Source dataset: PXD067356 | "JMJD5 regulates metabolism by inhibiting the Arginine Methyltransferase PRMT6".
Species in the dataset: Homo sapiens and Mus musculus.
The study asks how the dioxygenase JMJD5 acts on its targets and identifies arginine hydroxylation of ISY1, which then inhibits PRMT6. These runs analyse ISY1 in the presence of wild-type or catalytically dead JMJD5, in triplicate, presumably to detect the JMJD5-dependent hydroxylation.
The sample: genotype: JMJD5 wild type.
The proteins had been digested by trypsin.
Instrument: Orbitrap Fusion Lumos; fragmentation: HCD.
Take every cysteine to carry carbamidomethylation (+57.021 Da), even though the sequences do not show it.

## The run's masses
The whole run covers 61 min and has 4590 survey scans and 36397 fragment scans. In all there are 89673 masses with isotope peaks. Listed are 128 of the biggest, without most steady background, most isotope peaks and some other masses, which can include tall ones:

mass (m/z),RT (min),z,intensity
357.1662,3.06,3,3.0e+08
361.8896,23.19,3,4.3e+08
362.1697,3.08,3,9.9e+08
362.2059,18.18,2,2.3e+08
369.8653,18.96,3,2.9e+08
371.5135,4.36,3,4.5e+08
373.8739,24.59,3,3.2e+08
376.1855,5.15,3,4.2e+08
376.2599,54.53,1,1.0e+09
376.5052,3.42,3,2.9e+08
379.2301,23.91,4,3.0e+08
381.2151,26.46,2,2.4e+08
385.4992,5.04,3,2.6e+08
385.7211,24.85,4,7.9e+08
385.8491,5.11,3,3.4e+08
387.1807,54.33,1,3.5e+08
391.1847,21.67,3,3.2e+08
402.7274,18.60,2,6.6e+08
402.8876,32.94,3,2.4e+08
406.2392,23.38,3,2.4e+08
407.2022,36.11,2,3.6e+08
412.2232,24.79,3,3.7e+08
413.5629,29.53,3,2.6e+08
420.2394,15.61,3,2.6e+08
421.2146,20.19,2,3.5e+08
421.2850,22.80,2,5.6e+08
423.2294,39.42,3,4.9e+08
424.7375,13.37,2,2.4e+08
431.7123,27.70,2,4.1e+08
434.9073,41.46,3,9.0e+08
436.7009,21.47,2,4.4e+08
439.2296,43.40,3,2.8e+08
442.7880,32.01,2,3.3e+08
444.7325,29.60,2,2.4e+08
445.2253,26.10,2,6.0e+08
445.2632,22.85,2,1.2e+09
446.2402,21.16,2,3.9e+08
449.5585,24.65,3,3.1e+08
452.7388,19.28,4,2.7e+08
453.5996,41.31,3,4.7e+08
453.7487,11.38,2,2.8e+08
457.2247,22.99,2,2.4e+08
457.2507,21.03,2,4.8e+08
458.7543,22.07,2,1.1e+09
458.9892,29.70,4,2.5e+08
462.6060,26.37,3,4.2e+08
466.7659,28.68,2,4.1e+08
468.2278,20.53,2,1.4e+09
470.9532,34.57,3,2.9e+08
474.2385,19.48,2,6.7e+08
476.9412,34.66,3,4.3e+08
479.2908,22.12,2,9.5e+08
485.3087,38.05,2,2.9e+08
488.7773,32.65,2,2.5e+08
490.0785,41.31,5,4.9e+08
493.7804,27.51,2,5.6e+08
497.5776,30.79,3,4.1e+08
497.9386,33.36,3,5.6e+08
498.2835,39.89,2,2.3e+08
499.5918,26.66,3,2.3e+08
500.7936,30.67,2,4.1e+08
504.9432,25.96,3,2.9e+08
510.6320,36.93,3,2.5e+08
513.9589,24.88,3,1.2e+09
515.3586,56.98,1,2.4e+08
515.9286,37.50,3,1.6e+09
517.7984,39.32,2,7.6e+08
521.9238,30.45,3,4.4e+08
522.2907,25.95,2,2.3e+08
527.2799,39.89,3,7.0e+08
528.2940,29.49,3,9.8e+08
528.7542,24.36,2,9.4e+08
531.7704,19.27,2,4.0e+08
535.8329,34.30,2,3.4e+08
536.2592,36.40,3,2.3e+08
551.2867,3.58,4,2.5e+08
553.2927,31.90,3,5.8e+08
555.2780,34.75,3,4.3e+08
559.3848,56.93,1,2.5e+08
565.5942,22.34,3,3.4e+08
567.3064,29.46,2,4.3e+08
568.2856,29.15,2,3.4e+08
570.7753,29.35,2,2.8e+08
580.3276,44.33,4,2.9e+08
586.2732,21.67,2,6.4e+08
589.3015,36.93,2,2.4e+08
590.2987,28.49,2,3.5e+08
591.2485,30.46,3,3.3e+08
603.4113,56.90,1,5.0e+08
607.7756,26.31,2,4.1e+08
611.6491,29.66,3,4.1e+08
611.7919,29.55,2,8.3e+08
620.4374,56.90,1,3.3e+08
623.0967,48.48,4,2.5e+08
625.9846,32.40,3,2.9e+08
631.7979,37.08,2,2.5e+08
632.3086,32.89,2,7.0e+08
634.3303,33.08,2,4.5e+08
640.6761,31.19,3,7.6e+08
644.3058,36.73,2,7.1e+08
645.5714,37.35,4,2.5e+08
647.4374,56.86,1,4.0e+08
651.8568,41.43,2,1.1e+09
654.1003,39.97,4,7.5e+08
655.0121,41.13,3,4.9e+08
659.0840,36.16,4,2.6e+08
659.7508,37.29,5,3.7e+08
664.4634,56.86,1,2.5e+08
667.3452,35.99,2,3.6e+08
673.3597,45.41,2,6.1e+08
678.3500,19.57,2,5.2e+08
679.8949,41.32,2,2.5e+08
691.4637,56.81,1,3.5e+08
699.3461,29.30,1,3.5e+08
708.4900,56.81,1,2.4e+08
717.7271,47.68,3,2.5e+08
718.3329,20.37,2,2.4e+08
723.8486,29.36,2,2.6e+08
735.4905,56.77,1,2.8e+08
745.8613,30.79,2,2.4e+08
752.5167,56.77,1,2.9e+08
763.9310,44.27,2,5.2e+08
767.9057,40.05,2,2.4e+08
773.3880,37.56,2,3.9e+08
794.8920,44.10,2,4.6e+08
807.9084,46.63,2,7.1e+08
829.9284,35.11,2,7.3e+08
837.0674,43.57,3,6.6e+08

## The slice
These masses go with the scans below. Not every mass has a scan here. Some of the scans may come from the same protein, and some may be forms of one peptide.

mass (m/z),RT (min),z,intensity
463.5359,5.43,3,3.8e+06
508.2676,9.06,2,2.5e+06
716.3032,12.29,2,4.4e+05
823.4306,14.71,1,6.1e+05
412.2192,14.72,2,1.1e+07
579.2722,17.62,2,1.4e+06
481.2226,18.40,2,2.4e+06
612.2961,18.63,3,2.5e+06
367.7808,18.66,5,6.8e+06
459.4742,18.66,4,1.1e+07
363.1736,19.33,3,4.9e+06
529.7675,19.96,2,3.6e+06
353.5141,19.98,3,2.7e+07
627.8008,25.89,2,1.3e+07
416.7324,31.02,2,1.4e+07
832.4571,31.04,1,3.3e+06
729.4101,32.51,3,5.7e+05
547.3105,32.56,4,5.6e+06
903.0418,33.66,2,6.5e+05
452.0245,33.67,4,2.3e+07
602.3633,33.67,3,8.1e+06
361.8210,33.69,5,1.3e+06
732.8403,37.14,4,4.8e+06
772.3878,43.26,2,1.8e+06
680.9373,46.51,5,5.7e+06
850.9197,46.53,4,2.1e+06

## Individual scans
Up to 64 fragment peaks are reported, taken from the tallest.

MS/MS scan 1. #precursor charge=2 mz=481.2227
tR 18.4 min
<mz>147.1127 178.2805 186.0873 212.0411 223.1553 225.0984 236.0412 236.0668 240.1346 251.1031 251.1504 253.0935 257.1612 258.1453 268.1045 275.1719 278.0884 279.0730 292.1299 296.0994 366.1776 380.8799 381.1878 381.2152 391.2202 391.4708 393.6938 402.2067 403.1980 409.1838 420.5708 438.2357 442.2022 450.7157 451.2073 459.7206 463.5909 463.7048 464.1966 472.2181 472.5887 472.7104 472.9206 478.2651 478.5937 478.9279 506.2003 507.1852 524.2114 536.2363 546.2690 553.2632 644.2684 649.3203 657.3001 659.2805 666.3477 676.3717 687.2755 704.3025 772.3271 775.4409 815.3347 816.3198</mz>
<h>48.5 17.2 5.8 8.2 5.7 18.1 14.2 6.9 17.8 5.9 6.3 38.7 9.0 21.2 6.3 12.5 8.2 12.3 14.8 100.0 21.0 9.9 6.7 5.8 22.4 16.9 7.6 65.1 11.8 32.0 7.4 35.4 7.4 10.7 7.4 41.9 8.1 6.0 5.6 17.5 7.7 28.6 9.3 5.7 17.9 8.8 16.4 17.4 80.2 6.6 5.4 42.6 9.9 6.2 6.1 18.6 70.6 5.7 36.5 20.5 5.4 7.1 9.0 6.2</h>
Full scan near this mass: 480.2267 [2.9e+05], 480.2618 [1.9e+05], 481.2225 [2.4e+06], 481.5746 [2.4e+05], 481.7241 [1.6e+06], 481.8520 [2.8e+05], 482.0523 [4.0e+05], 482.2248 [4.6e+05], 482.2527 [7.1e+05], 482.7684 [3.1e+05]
Labelled peaks: 147.1127 (y1); 275.1719 (y2); 438.2357 (y3); 553.2632 (y4); 666.3477 (y5); 402.2067 (y6(2+)); 296.0994 (b2); 409.1838 (b3); 524.2114 (b4); 687.2755 (b5); 815.3347 (b6); 257.1612 (y2-H2O); 258.1453 (y2-NH3); 536.2363 (y4-NH3); 649.3203 (y5-NH3); 393.6938 (y6-NH3(2+)); 278.0884 (b2-H2O); 506.2003 (b4-H2O); 268.1045 (a2); 381.1878 (a3); 659.2805 (a5); 472.2181 (prec-H2O(2+)); 472.7104 (prec-NH3(2+)); 223.1553 (int HI-CO); 251.1504 (int HI); 292.1299 (int YQ); 366.1776 (int HID)
Possible sequences:
- [+43.0058]-DHIDYQK, 0.90
Source protein: E3 SUMO-protein ligase ZNF451 (ZNF451, Q9Y4E5)

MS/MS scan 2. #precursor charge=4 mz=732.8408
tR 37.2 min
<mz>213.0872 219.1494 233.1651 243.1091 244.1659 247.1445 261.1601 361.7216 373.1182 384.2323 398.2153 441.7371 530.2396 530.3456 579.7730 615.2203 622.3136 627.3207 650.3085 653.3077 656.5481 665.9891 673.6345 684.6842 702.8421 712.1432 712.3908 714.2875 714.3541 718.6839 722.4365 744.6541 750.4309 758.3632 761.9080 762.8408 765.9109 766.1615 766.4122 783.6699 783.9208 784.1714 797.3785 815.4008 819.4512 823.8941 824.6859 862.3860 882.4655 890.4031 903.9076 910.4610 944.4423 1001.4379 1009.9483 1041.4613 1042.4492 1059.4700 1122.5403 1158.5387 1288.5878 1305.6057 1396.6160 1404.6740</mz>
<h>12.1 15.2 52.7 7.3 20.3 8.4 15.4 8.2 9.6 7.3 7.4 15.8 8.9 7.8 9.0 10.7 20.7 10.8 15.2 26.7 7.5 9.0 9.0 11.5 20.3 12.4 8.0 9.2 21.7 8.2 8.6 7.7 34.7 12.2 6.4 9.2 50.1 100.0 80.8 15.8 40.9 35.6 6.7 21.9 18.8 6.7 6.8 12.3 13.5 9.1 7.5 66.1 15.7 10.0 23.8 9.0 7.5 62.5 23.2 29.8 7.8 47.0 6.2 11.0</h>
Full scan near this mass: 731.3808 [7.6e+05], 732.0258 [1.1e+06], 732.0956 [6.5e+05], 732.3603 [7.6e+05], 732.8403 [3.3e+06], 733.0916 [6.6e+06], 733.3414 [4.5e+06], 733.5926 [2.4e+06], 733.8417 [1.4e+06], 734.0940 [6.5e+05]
Labelled peaks: 398.2153 (y3); 627.3207 (y5); 714.3541 (y6); 815.4008 (y7); 944.4423 (y8); 1059.4700 (y9); 530.2396 (y9(2+)); 1158.5387 (y10); 579.7730 (y10(2+)); 1305.6057 (y11); 653.3077 (y11(2+)); 1404.6740 (y12); 702.8421 (y12(2+)); 823.8941 (y14(2+)); 903.9076 (y15(2+)); 1009.9483 (y17(2+)); 673.6345 (y17(3+)); 261.1601 (b2); 530.3456 (b4); 750.4309 (b6); 910.4610 (b7); 1122.5403 (b9); 1396.6160 (b11); 762.8408 (b12(2+)); 1041.4613 (y9-H2O); 1042.4492 (y9-NH3); 1288.5878 (y11-NH3); 758.3632 (y13-NH3(2+)); 1001.4379 (y17-NH3(2+)); 233.1651 (a2); 722.4365 (a6); 882.4655 (a7); 213.0872 (int PD); 219.1494 (int VF-CO); 243.1091 (int NQ); 247.1445 (int VF); 373.1182 (int CPD); 615.2203 (int PDCNQ); 714.2875 (int PDCNQV)
Possible sequences:
- FILRGYCPDCNQVFVDETSTQNHK, 0.99
Source protein: E3 SUMO-protein ligase ZNF451 (ZNF451, Q9Y4E5)

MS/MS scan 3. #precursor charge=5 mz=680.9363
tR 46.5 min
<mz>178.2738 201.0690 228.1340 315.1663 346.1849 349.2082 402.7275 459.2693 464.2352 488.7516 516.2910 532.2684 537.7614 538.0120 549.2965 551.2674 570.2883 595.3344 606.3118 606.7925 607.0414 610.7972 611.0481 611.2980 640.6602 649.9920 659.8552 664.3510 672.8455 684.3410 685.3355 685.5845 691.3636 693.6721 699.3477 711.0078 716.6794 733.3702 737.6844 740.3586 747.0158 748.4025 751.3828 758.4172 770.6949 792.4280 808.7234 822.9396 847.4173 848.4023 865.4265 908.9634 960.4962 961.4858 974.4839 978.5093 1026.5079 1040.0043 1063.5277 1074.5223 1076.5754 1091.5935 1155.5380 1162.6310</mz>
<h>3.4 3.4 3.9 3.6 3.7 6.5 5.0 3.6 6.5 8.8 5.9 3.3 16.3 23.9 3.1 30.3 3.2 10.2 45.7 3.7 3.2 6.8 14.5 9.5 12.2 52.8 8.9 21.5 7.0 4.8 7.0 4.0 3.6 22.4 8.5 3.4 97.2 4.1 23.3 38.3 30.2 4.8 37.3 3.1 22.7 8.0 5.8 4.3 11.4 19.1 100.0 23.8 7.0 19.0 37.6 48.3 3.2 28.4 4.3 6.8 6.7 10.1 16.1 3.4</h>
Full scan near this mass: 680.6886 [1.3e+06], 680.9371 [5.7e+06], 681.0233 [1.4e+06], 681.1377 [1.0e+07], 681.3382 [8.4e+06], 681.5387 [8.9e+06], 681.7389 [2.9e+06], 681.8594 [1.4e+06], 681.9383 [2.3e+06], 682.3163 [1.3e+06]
Labelled peaks: 349.2082 (y3); 464.2352 (y4); 551.2674 (y5); 664.3510 (y6); 751.3828 (y7); 865.4265 (y8); 978.5093 (y9); 1091.5935 (y10); 1162.6310 (y11); 691.3636 (b6); 346.1849 (b6(2+)); 402.7275 (b7(2+)); 459.2693 (b8(2+)); 516.2910 (b9(2+)); 758.4172 (b13(2+)); 822.9396 (b14(2+)); 908.9634 (b16(2+)); 606.3118 (b16(3+)); 974.4839 (b17(2+)); 649.9920 (b17(3+)); 1040.0043 (b18(2+)); 693.6721 (b18(3+)); 747.0158 (b19(3+)); 1155.5380 (b20(2+)); 770.6949 (b20(3+)); 733.3702 (y7-H2O); 847.4173 (y8-H2O); 848.4023 (y8-NH3); 960.4962 (y9-H2O); 961.4858 (y9-NH3); 228.1340 (int LN); 315.1663 (int LNS)
Possible sequences:
- TQRPAHILNPHHLEGDMMCALLNSISDTTK, 0.99
Source protein: E3 SUMO-protein ligase ZNF451 (ZNF451, Q9Y4E5)

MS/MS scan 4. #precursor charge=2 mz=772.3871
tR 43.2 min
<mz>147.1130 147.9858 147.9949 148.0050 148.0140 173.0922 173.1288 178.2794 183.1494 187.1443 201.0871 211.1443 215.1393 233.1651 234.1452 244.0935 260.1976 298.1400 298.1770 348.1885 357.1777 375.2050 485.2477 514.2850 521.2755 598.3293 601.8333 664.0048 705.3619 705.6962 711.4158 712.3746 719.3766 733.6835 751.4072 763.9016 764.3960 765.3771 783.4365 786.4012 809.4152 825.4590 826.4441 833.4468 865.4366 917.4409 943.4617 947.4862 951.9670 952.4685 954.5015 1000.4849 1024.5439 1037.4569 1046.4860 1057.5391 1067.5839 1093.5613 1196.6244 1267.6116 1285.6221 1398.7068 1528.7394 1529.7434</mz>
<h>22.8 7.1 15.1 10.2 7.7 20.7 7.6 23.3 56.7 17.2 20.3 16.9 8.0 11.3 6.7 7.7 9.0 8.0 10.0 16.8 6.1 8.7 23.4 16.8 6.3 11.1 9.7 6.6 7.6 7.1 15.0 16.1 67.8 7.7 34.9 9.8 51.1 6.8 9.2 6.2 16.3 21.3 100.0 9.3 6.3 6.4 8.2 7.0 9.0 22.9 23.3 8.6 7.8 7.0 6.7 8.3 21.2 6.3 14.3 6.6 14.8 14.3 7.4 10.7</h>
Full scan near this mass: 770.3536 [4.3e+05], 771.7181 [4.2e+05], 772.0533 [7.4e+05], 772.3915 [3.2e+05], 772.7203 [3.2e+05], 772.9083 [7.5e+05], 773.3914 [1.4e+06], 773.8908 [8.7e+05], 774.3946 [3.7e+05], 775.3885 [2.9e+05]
Labelled peaks: none
Possible sequences: not identified
Part of the spectrum fits: AEPISSSISNMELELNIHNSK (3+), giving 147.1130 (y1); 201.0871 (b2); 234.1452 (y2); 298.1400 (b3); 348.1885 (y3); 485.2477 (y4); 598.3293 (y5); 712.3746 (y6); 825.4590 (y7); 954.5015 (y8); 1067.5839 (y9); 1196.6244 (y10); 1528.7394 (y13)

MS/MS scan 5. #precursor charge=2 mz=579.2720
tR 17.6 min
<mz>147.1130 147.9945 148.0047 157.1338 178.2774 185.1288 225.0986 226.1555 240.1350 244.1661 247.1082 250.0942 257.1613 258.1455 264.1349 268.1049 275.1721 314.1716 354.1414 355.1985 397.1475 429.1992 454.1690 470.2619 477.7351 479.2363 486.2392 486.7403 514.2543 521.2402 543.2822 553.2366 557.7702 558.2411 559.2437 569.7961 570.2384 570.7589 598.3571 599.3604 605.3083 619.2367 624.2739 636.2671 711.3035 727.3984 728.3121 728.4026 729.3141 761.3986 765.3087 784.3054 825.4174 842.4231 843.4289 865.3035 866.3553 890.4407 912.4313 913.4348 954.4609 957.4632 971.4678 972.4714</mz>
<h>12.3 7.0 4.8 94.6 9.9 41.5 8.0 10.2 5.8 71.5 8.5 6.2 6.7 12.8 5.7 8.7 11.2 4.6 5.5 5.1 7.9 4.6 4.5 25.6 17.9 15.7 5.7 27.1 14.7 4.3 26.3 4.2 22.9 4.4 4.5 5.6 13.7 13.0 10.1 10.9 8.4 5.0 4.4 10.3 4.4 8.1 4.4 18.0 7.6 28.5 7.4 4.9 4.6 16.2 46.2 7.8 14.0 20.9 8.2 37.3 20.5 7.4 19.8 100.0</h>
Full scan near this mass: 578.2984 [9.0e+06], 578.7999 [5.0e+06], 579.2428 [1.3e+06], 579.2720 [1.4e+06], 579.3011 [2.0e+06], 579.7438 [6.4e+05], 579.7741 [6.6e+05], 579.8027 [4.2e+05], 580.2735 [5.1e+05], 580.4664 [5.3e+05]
Labelled peaks: 147.1130 (y1); 275.1721 (y2); 605.3083 (y5); 761.3986 (y7); 890.4407 (y8); 514.2543 (y9(2+)); 268.1049 (b2); 397.1475 (b3); 454.1690 (b4); 553.2366 (b5); 624.2739 (b6); 784.3054 (b7); 257.1613 (y2-H2O); 258.1455 (y2-NH3); 250.0942 (b2-H2O); 570.7589 (prec-NH3(2+))
Possible sequences:
- [+43.0058]-SHEGVACVQK, 0.90
Source protein: E3 SUMO-protein ligase ZNF451 (ZNF451, Q9Y4E5)

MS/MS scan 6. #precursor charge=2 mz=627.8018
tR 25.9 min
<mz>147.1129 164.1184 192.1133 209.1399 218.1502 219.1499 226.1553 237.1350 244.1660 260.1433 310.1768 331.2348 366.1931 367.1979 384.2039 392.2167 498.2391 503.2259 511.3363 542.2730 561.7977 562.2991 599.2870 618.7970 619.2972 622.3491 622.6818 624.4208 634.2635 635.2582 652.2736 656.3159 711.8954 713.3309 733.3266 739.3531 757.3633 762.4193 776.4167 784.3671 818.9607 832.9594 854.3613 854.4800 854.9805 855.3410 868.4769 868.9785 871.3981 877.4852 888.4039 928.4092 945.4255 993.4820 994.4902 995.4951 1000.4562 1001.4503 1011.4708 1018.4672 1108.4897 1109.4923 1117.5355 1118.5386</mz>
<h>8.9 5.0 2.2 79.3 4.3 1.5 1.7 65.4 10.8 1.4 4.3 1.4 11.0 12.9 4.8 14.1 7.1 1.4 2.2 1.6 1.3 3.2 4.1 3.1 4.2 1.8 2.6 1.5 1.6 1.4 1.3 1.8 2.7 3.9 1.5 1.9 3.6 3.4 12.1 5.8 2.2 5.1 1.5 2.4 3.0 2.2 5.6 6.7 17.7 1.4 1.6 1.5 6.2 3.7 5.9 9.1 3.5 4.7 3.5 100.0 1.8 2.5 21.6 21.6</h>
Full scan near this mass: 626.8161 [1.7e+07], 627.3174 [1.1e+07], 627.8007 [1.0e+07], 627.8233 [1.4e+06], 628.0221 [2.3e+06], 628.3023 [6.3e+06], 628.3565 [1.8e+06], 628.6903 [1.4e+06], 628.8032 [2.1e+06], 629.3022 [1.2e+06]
Labelled peaks: 147.1129 (y1); 310.1768 (y2); 367.1979 (y3); 498.2391 (y4); 599.2870 (y5); 713.3309 (y6); 784.3671 (y7); 871.3981 (y8); 1018.4672 (y9); 1117.5355 (y10); 237.1350 (b2); 384.2039 (b3); 542.2730 (b5); 656.3159 (b6); 757.3633 (b7); 888.4039 (b8); 945.4255 (b9); 1108.4897 (b10); 1000.4562 (y9-H2O); 1001.4503 (y9-NH3); 366.1931 (b3-H2O); 739.3531 (b7-H2O); 209.1399 (a2); 618.7970 (prec-H2O(2+)); 619.2972 (prec-H2O(2+) M+1); 1109.4923 (b10 M+1); 1118.5386 (y10 M+1)
Possible sequences:
- HVFSANTMGYK, 0.99
Source protein: E3 SUMO-protein ligase ZNF451 (ZNF451, Q9Y4E5)

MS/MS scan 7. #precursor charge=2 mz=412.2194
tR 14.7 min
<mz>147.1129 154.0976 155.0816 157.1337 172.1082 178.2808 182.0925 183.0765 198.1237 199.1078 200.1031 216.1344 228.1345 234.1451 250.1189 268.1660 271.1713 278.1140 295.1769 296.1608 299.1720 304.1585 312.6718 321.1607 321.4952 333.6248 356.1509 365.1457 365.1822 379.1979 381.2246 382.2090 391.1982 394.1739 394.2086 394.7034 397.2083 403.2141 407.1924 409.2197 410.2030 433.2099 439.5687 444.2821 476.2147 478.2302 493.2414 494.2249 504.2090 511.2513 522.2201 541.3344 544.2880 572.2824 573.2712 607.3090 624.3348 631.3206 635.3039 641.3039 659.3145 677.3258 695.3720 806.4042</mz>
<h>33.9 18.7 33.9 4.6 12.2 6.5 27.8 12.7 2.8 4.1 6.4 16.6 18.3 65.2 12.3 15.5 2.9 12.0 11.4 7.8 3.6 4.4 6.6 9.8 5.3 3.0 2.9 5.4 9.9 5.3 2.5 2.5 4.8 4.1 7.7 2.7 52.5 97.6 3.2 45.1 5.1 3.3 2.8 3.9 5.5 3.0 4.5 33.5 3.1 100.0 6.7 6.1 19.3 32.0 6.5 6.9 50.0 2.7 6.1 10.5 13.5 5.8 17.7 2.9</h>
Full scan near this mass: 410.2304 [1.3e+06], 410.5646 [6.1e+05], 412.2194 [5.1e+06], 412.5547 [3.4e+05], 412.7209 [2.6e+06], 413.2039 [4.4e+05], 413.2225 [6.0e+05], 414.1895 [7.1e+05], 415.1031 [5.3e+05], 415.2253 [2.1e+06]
Labelled peaks: 147.1129 (y1); 234.1451 (y2); 397.2083 (y3); 511.2513 (y4); 624.3348 (y5); 312.6718 (y5(2+)); 695.3720 (y6); 200.1031 (b2); 677.3258 (b6); 216.1344 (y2-H2O); 379.1979 (y3-H2O); 493.2414 (y4-H2O); 494.2249 (y4-NH3); 607.3090 (y5-NH3); 304.1585 (y5-NH3(2+)); 182.0925 (b2-H2O); 183.0765 (b2-NH3); 295.1769 (b3-H2O); 296.1608 (b3-NH3); 409.2197 (b4-H2O); 410.2030 (b4-NH3); 572.2824 (b5-H2O); 573.2712 (b5-NH3); 659.3145 (b6-H2O); 172.1082 (a2); 403.2141 (prec-H2O(2+)); 228.1345 (int IN); 250.1189 (int NY-CO); 278.1140 (int NY); 299.1720 (int AIN); 365.1457 (int NYS); 391.1982 (int INY); 478.2302 (int INYS)
Possible sequences:
- QAINYSK, 0.99
Source protein: E3 SUMO-protein ligase ZNF451 (ZNF451, Q9Y4E5)

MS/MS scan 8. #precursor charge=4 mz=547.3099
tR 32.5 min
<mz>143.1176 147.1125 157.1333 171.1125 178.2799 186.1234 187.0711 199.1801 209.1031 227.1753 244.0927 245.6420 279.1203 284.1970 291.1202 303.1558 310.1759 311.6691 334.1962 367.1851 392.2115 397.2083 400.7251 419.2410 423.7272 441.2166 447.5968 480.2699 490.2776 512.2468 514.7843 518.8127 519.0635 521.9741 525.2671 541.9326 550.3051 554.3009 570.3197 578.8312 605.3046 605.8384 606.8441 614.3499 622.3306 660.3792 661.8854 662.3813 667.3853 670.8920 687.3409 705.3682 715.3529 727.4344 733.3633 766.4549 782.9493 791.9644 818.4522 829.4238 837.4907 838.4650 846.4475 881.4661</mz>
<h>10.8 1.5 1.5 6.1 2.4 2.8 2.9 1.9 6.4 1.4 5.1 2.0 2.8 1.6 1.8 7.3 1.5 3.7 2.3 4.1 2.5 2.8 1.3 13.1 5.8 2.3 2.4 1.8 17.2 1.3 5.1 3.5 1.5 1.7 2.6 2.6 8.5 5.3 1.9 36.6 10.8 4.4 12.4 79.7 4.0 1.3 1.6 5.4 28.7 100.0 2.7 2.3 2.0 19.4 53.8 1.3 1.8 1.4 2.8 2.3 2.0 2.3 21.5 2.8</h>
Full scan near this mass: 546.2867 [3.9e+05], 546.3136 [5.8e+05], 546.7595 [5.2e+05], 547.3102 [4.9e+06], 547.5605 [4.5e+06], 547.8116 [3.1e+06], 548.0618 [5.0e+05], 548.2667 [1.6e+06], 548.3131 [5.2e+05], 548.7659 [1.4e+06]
Labelled peaks: 147.1125 (y1); 578.8312 (y11(2+)); 614.3499 (y12(2+)); 670.8920 (y13(2+)); 447.5968 (y13(3+)); 727.4344 (y14(2+)); 209.1031 (b2); 419.2410 (b4); 490.2776 (b5); 245.6420 (b5(2+)); 605.3046 (b6); 303.1558 (b6(2+)); 733.3633 (b7); 367.1851 (b7(2+)); 846.4475 (b8); 423.7272 (b8(2+)); 480.2699 (b9(2+)); 570.3197 (y11-NH3(2+)); 605.8384 (y12-NH3(2+)); 661.8854 (y13-H2O(2+)); 662.3813 (y13-NH3(2+)); 782.9493 (y15-NH3(2+)); 715.3529 (b7-H2O); 829.4238 (b8-NH3); 705.3682 (a7); 818.4522 (a8); 143.1176 (int AV-CO); 171.1125 (int AV); 187.0711 (int AD); 199.1801 (int IL-CO); 227.1753 (int IL); 244.0927 (int DQ); 397.2083 (int PLAD); 525.2671 (int PLADQ)
Possible sequences:
- HAPLADQILAGNAVRAGVREK, 0.90
Source protein: Bystin (BYSL, Q13895)

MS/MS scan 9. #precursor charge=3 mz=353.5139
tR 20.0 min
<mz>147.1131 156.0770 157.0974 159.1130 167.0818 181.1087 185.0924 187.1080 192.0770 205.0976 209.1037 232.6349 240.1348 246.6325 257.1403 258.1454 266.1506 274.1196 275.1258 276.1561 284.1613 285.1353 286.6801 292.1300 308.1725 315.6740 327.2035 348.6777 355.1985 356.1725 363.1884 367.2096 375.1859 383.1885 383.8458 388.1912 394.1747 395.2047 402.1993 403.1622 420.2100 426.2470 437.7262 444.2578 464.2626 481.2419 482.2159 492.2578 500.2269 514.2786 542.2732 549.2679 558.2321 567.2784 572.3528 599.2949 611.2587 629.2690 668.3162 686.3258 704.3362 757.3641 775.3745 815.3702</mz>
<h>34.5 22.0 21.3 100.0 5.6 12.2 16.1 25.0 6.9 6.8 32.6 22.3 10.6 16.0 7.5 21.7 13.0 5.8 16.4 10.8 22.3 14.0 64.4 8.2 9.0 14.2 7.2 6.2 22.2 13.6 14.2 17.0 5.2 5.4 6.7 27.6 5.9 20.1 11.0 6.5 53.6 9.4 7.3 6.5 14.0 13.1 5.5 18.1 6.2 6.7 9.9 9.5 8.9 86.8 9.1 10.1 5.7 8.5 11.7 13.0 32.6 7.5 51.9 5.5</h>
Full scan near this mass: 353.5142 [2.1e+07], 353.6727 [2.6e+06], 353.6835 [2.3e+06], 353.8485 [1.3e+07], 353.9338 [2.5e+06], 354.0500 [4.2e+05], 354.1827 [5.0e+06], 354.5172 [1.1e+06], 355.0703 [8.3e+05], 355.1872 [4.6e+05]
Labelled peaks: 147.1131 (y1); 276.1561 (y2); 363.1884 (y3); 420.2100 (y4); 567.2784 (y5); 704.3362 (y6); 775.3745 (y7); 388.1912 (y7(2+)); 437.7262 (y8(2+)); 481.2419 (y9(2+)); 185.0924 (b2); 284.1613 (b3); 355.1985 (b4); 492.2578 (b5); 246.6325 (b5(2+)); 348.6777 (b7(2+)); 258.1454 (y2-H2O); 402.1993 (y4-H2O); 549.2679 (y5-H2O); 686.3258 (y6-H2O); 757.3641 (y7-H2O); 167.0818 (b2-H2O); 266.1506 (b3-H2O); 383.1885 (b8-H2O(2+)); 157.0974 (a2); 327.2035 (a4); 464.2626 (a5); 159.1130 (int SV-CO); 181.1087 (int AH-CO); 187.1080 (int SV); 205.0976 (int FG); 209.1037 (int AH); 257.1403 (int HF-CO); 274.1196 (int FGS-H2O); 285.1353 (int HF); 292.1300 (int FGS); 308.1725 (int VAH); 356.1725 (int AHF); 395.2047 (int SVAH)
Possible sequences:
- PSVAHFGSEK, 0.99
Source protein: E3 SUMO-protein ligase ZNF451 (ZNF451, Q9Y4E5)

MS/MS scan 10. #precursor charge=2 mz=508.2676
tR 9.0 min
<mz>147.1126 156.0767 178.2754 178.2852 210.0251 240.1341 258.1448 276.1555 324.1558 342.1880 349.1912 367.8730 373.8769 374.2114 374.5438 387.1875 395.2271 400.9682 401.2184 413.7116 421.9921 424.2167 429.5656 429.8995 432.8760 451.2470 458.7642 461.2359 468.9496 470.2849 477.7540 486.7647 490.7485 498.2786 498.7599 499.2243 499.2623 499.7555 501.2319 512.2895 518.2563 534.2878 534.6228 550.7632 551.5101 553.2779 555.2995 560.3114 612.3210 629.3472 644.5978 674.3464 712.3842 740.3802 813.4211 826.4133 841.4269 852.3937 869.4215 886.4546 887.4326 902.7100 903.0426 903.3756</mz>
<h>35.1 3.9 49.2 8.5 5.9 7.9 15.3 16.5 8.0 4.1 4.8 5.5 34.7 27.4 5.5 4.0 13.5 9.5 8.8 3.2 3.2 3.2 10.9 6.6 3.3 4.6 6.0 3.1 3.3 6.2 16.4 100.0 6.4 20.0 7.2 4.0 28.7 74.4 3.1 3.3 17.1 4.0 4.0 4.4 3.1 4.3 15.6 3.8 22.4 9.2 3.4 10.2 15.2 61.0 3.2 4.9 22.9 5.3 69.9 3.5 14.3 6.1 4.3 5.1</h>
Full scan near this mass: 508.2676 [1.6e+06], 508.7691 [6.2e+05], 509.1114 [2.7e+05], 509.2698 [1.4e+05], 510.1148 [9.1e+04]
Labelled peaks: 147.1126 (y1); 276.1555 (y2); 461.2359 (y4); 518.2563 (y5); 674.3464 (y7); 451.2470 (y9(2+)); 342.1880 (b3); 498.2786 (b5); 555.2995 (b6); 612.3210 (b7); 740.3802 (b8); 869.4215 (b9); 258.1448 (y2-H2O); 387.1875 (y3-NH3); 501.2319 (y5-NH3); 813.4211 (y8-NH3); 852.3937 (b9-NH3); 470.2849 (a5); 712.3842 (a8); 841.4269 (a9); 499.2623 (prec-H2O(2+)); 499.7555 (prec-NH3(2+))
Possible sequences:
- [+43.0058]-AARGVGGQEK, 0.85
- something else, 0.15
Source protein: Bystin (BYSL, Q13895)

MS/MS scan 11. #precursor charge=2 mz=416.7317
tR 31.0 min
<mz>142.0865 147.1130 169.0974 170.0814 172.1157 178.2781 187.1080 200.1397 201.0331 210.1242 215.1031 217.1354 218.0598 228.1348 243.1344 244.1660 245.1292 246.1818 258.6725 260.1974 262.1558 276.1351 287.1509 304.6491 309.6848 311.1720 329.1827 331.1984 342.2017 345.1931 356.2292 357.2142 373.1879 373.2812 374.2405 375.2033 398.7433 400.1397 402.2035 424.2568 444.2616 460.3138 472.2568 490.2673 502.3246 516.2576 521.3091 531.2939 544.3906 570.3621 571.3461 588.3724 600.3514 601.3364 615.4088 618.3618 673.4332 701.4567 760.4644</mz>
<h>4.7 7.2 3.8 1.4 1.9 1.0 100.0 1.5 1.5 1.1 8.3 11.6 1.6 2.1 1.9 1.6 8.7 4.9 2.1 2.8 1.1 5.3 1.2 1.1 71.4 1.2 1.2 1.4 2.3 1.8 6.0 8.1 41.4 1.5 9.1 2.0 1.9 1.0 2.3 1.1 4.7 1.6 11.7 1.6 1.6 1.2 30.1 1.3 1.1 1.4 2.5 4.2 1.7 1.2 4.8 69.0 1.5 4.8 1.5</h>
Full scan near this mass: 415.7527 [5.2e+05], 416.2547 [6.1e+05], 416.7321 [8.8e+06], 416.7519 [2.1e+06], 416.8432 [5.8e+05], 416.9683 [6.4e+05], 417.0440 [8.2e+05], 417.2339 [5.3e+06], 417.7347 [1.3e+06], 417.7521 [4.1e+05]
Labelled peaks: 147.1130 (y1); 246.1818 (y2); 374.2405 (y3); 521.3091 (y4); 618.3618 (y5); 309.6848 (y5(2+)); 215.1031 (b2); 356.2292 (y3-H2O); 357.2142 (y3-NH3); 601.3364 (y5-NH3); 187.1080 (a2); 200.1397 (int QV-CO); 217.1354 (int PF-CO); 228.1348 (int QV); 245.1292 (int PF); 276.1351 (int FQ); 373.1879 (int PFQ); 375.2033 (int FQV); 472.2568 (int VPFQ)
Possible sequences:
- DVPFQVK, 0.98
Source protein: E3 SUMO-protein ligase ZNF451 (ZNF451, Q9Y4E5)

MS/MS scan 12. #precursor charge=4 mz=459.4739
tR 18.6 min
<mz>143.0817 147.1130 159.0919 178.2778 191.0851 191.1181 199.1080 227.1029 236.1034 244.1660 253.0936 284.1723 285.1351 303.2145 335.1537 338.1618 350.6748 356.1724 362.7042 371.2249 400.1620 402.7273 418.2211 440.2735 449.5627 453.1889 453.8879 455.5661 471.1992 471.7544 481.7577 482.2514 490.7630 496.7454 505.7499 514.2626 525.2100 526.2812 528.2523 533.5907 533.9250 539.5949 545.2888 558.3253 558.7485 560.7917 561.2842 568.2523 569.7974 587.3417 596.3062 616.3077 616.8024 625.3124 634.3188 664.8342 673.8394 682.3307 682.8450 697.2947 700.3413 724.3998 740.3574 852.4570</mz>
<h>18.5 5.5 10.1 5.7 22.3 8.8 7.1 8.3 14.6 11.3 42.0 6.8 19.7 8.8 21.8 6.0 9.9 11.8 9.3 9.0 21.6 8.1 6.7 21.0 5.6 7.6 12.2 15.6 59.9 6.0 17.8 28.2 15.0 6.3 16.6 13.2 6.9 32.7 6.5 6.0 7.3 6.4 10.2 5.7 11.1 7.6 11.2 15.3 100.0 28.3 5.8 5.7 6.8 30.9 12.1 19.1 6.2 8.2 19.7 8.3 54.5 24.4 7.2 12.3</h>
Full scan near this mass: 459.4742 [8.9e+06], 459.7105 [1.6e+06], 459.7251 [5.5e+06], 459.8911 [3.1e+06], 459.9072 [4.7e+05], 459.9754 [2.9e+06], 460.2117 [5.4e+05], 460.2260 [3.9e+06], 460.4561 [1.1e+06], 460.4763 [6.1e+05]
Labelled peaks: 147.1130 (y1); 303.2145 (y2); 440.2735 (y3); 587.3417 (y4); 724.3998 (y5); 362.7042 (y5(2+)); 852.4570 (y6); 490.7630 (y7(2+)); 526.2812 (y8(2+)); 569.7974 (y9(2+)); 634.3188 (y10(2+)); 682.8450 (y11(2+)); 455.5661 (y11(3+)); 740.3574 (y12(2+)); 539.5949 (y13(3+)); 356.1724 (b3); 471.1992 (b4); 236.1034 (b4(2+)); 568.2523 (b5); 697.2947 (b6); 418.2211 (y6-NH3(2+)); 482.2514 (y7-NH3(2+)); 560.7917 (y9-H2O(2+)); 561.2842 (y9-NH3(2+)); 625.3124 (y10-H2O(2+)); 673.8394 (y11-H2O(2+)); 338.1618 (b3-H2O); 453.1889 (b4-H2O); 191.1181 (a2); 199.1080 (int PE-CO); 227.1029 (int PE); 253.0936 (int HD); 285.1351 (int FH); 400.1620 (int FHD)
Possible sequences:
- AFHDPESAQQHFHRK, 0.99
Source protein: E3 SUMO-protein ligase ZNF451 (ZNF451, Q9Y4E5)

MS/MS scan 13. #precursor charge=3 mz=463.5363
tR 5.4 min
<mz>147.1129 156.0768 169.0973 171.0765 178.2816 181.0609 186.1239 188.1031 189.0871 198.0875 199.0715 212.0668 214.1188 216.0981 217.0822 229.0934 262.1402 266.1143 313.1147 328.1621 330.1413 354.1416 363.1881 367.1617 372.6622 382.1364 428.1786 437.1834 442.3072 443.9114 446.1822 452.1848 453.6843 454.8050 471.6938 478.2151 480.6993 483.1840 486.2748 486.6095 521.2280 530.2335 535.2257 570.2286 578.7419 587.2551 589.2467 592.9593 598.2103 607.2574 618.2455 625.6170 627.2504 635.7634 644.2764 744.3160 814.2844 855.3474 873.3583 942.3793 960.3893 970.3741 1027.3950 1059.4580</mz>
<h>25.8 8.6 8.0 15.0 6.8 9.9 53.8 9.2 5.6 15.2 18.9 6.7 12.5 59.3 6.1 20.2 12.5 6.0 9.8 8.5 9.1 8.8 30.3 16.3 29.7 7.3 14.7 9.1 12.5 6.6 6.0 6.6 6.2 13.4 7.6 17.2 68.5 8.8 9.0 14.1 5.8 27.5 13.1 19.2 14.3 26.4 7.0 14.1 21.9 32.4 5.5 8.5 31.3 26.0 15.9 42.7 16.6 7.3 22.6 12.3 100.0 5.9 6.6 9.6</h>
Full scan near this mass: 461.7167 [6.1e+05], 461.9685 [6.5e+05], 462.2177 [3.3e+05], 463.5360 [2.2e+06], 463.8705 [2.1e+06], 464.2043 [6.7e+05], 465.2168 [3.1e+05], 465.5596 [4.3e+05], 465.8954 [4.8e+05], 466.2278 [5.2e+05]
Labelled peaks: 147.1129 (y1); 262.1402 (y2); 363.1881 (y3); 478.2151 (y4); 607.2574 (y5); 744.3160 (y6); 372.6622 (y6(2+)); 873.3583 (y7); 437.1834 (y7(2+)); 960.3893 (y8); 480.6993 (y8(2+)); 1059.4580 (y9); 530.2335 (y9(2+)); 587.2551 (y10(2+)); 644.2764 (y11(2+)); 216.0981 (b2); 330.1413 (b3); 589.2467 (y5-H2O); 855.3474 (y7-H2O); 428.1786 (y7-H2O(2+)); 942.3793 (y8-H2O); 471.6938 (y8-H2O(2+)); 521.2280 (y9-H2O(2+)); 578.7419 (y10-NH3(2+)); 635.7634 (y11-NH3(2+)); 198.0875 (b2-H2O); 199.0715 (b2-NH3); 313.1147 (b3-NH3); 188.1031 (a2); 186.1239 (int NV-CO); 189.0871 (int SE-CO); 214.1188 (int NV); 217.0822 (int SE); 229.0934 (int NN); 328.1621 (int NNV); 354.1416 (int SEH); 382.1364 (int HED); 483.1840 (int SEHE)
Possible sequences:
- TNNVSEHEDTDK, 0.99
Source protein: Coatomer subunit beta (COPB1, P53618)

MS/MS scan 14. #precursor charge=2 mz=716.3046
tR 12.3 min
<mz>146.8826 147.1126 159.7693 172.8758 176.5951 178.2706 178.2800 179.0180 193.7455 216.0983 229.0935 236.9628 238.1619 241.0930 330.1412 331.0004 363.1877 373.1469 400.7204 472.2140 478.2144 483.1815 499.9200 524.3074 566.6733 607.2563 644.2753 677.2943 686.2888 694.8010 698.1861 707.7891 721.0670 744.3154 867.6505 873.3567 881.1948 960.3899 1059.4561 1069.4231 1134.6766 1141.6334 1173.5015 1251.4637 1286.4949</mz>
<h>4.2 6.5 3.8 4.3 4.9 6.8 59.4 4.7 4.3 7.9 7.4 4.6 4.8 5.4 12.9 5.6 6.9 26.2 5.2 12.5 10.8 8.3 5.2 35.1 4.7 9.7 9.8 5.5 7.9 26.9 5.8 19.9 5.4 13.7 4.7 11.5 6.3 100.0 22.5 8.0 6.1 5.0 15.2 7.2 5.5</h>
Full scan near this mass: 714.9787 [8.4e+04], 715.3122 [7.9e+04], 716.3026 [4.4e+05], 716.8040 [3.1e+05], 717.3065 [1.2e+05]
Relative to scan 13, the neutral mass is about 43.01 Da heavier. Shared peaks include that scan's y3, y4, y5, y6, y7, y8, y9 and y11(2+). Moved by the same mass: scan 13's b3 to 373.1469.
Labelled peaks: 147.1126 (y1); 363.1877 (y3); 478.2144 (y4); 607.2563 (y5); 744.3154 (y6); 873.3567 (y7); 960.3899 (y8); 1059.4561 (y9); 1173.5015 (y10); 644.2753 (y11(2+)); 373.1469 (b3); 472.2140 (b4); 1069.4231 (b9); 241.0930 (b2-H2O); 707.7891 (prec-NH3(2+)); 229.0935 (int NN); 483.1815 (int SEHE)
Possible sequences:
- [+43.0058]-TNNVSEHEDTDK, 0.90
Source protein: Coatomer subunit beta (COPB1, P53618)

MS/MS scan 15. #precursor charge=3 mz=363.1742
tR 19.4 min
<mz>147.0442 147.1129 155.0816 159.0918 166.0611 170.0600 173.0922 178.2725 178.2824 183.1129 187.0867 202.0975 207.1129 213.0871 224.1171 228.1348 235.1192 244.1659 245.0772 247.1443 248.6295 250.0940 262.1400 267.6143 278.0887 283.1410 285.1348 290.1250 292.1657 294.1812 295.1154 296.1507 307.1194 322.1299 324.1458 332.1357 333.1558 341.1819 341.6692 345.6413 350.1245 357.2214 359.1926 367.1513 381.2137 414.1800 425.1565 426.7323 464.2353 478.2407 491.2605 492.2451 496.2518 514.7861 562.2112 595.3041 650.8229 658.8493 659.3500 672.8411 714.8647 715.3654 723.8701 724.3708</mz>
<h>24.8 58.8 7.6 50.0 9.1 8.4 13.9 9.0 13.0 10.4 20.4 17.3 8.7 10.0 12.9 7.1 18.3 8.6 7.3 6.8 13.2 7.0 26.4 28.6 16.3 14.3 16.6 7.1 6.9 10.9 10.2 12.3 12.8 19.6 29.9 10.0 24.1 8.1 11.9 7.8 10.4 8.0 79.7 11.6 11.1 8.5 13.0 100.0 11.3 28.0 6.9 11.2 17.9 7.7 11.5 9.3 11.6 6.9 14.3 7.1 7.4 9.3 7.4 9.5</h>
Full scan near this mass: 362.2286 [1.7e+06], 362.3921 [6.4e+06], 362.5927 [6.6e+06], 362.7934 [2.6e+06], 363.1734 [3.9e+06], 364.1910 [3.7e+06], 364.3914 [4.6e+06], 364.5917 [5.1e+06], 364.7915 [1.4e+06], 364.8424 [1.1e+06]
Labelled peaks: 147.1129 (y1); 294.1812 (y2); 381.2137 (y3); 295.1154 (b2); 290.1250 (b4(2+)); 491.2605 (y4-H2O); 492.2451 (y4-NH3); 278.0887 (b2-NH3); 425.1565 (b3-NH3); 562.2112 (b4-NH3); 345.6413 (b5-NH3(2+))
Possible sequences:
- [+43.0058]-NHFHQSFK, 0.55
- something else, 0.45
Source protein: E3 SUMO-protein ligase ZNF451 (ZNF451, Q9Y4E5), if the peptide is right

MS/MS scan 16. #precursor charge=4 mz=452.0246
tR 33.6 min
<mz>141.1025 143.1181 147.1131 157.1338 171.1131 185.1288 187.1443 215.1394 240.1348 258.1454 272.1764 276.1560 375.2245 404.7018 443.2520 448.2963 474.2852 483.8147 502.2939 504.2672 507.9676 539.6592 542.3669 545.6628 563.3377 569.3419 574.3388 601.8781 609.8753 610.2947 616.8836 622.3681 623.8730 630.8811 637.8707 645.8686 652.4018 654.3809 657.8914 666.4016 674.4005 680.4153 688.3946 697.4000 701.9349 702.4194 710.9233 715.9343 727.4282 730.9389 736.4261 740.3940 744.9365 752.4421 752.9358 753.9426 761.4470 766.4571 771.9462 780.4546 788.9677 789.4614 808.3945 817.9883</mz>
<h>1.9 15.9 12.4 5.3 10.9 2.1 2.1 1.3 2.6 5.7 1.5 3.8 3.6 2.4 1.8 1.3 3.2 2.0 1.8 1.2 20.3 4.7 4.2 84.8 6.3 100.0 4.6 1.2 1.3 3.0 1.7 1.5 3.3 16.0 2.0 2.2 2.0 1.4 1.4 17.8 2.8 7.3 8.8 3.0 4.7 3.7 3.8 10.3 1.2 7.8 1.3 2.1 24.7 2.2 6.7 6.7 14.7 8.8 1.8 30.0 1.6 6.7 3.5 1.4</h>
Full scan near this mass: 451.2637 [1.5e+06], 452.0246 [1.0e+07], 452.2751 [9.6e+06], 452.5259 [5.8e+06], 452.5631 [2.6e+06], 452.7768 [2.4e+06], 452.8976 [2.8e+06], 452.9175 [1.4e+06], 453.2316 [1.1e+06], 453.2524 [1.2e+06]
Labelled peaks: 147.1131 (y1); 276.1560 (y2); 375.2245 (y3); 504.2672 (y4); 740.3940 (y6); 654.3809 (y11(2+)); 710.9233 (y12(2+)); 474.2852 (y12(3+)); 761.4470 (y13(2+)); 507.9676 (y13(3+)); 817.9883 (y14(2+)); 545.6628 (y14(3+)); 569.3419 (y15(3+)); 171.1131 (b2); 601.8781 (b11(2+)); 715.9343 (b13(2+)); 258.1454 (y2-H2O); 645.8686 (y11-NH3(2+)); 752.4421 (y13-H2O(2+)); 752.9358 (y13-NH3(2+)); 143.1181 (a2); 157.1338 (int AL-CO); 185.1288 (int AL); 187.1443 (int LT-CO); 215.1394 (int LT)
Possible sequences:
- VALTLARLARHVEVEK, 0.99
Source protein: E3 SUMO-protein ligase ZNF451 (ZNF451, Q9Y4E5)

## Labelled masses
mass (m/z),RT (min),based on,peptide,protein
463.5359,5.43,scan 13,TNNVSEHEDTDK,COPB1
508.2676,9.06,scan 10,[+43.0058]-AARGVGGQEK,BYSL
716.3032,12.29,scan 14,[+43.0058]-TNNVSEHEDTDK,COPB1
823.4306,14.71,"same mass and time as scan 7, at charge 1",QAINYSK,ZNF451
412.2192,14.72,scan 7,QAINYSK,ZNF451
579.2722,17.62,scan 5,[+43.0058]-SHEGVACVQK,ZNF451
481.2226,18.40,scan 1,[+43.0058]-DHIDYQK,ZNF451
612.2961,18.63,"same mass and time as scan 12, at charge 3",AFHDPESAQQHFHRK,ZNF451
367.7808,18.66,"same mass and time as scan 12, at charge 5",AFHDPESAQQHFHRK,ZNF451
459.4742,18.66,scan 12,AFHDPESAQQHFHRK,ZNF451
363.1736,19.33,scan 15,[+43.0058]-NHFHQSFK (uncertain),"ZNF451, if the peptide is right"
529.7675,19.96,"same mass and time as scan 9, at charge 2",PSVAHFGSEK,ZNF451
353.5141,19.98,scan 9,PSVAHFGSEK,ZNF451
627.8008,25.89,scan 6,HVFSANTMGYK,ZNF451
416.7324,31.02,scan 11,DVPFQVK,ZNF451
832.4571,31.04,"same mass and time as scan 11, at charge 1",DVPFQVK,ZNF451
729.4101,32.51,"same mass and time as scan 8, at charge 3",HAPLADQILAGNAVRAGVREK,BYSL
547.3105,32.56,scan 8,HAPLADQILAGNAVRAGVREK,BYSL
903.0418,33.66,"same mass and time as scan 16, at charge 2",VALTLARLARHVEVEK,ZNF451
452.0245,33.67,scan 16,VALTLARLARHVEVEK,ZNF451
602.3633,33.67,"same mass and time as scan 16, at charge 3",VALTLARLARHVEVEK,ZNF451
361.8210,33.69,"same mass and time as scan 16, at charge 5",VALTLARLARHVEVEK,ZNF451
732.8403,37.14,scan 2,FILRGYCPDCNQVFVDETSTQNHK,ZNF451
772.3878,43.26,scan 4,unknown,-
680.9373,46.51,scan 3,TQRPAHILNPHHLEGDMMCALLNSISDTTK,ZNF451
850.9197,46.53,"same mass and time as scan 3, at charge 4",TQRPAHILNPHHLEGDMMCALLNSISDTTK,ZNF451

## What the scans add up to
- Scans 1, 2, 3, 5, 6, 7, 9, 11, 12 and 16: 10 peptides of E3 SUMO-protein ligase ZNF451 (ZNF451, Q9Y4E5). These scans cover residues 69-75, 78-93, 310-316, 358-381, 455-464, 489-499, 797-811, 818-827, 846-852 and 994-1023 of its 1061 residues. Scan 15 may belong here too.
- Scans 8 and 10: 2 peptides of Bystin (BYSL, Q13895). These scans cover residues 6-36 of its 437 residues.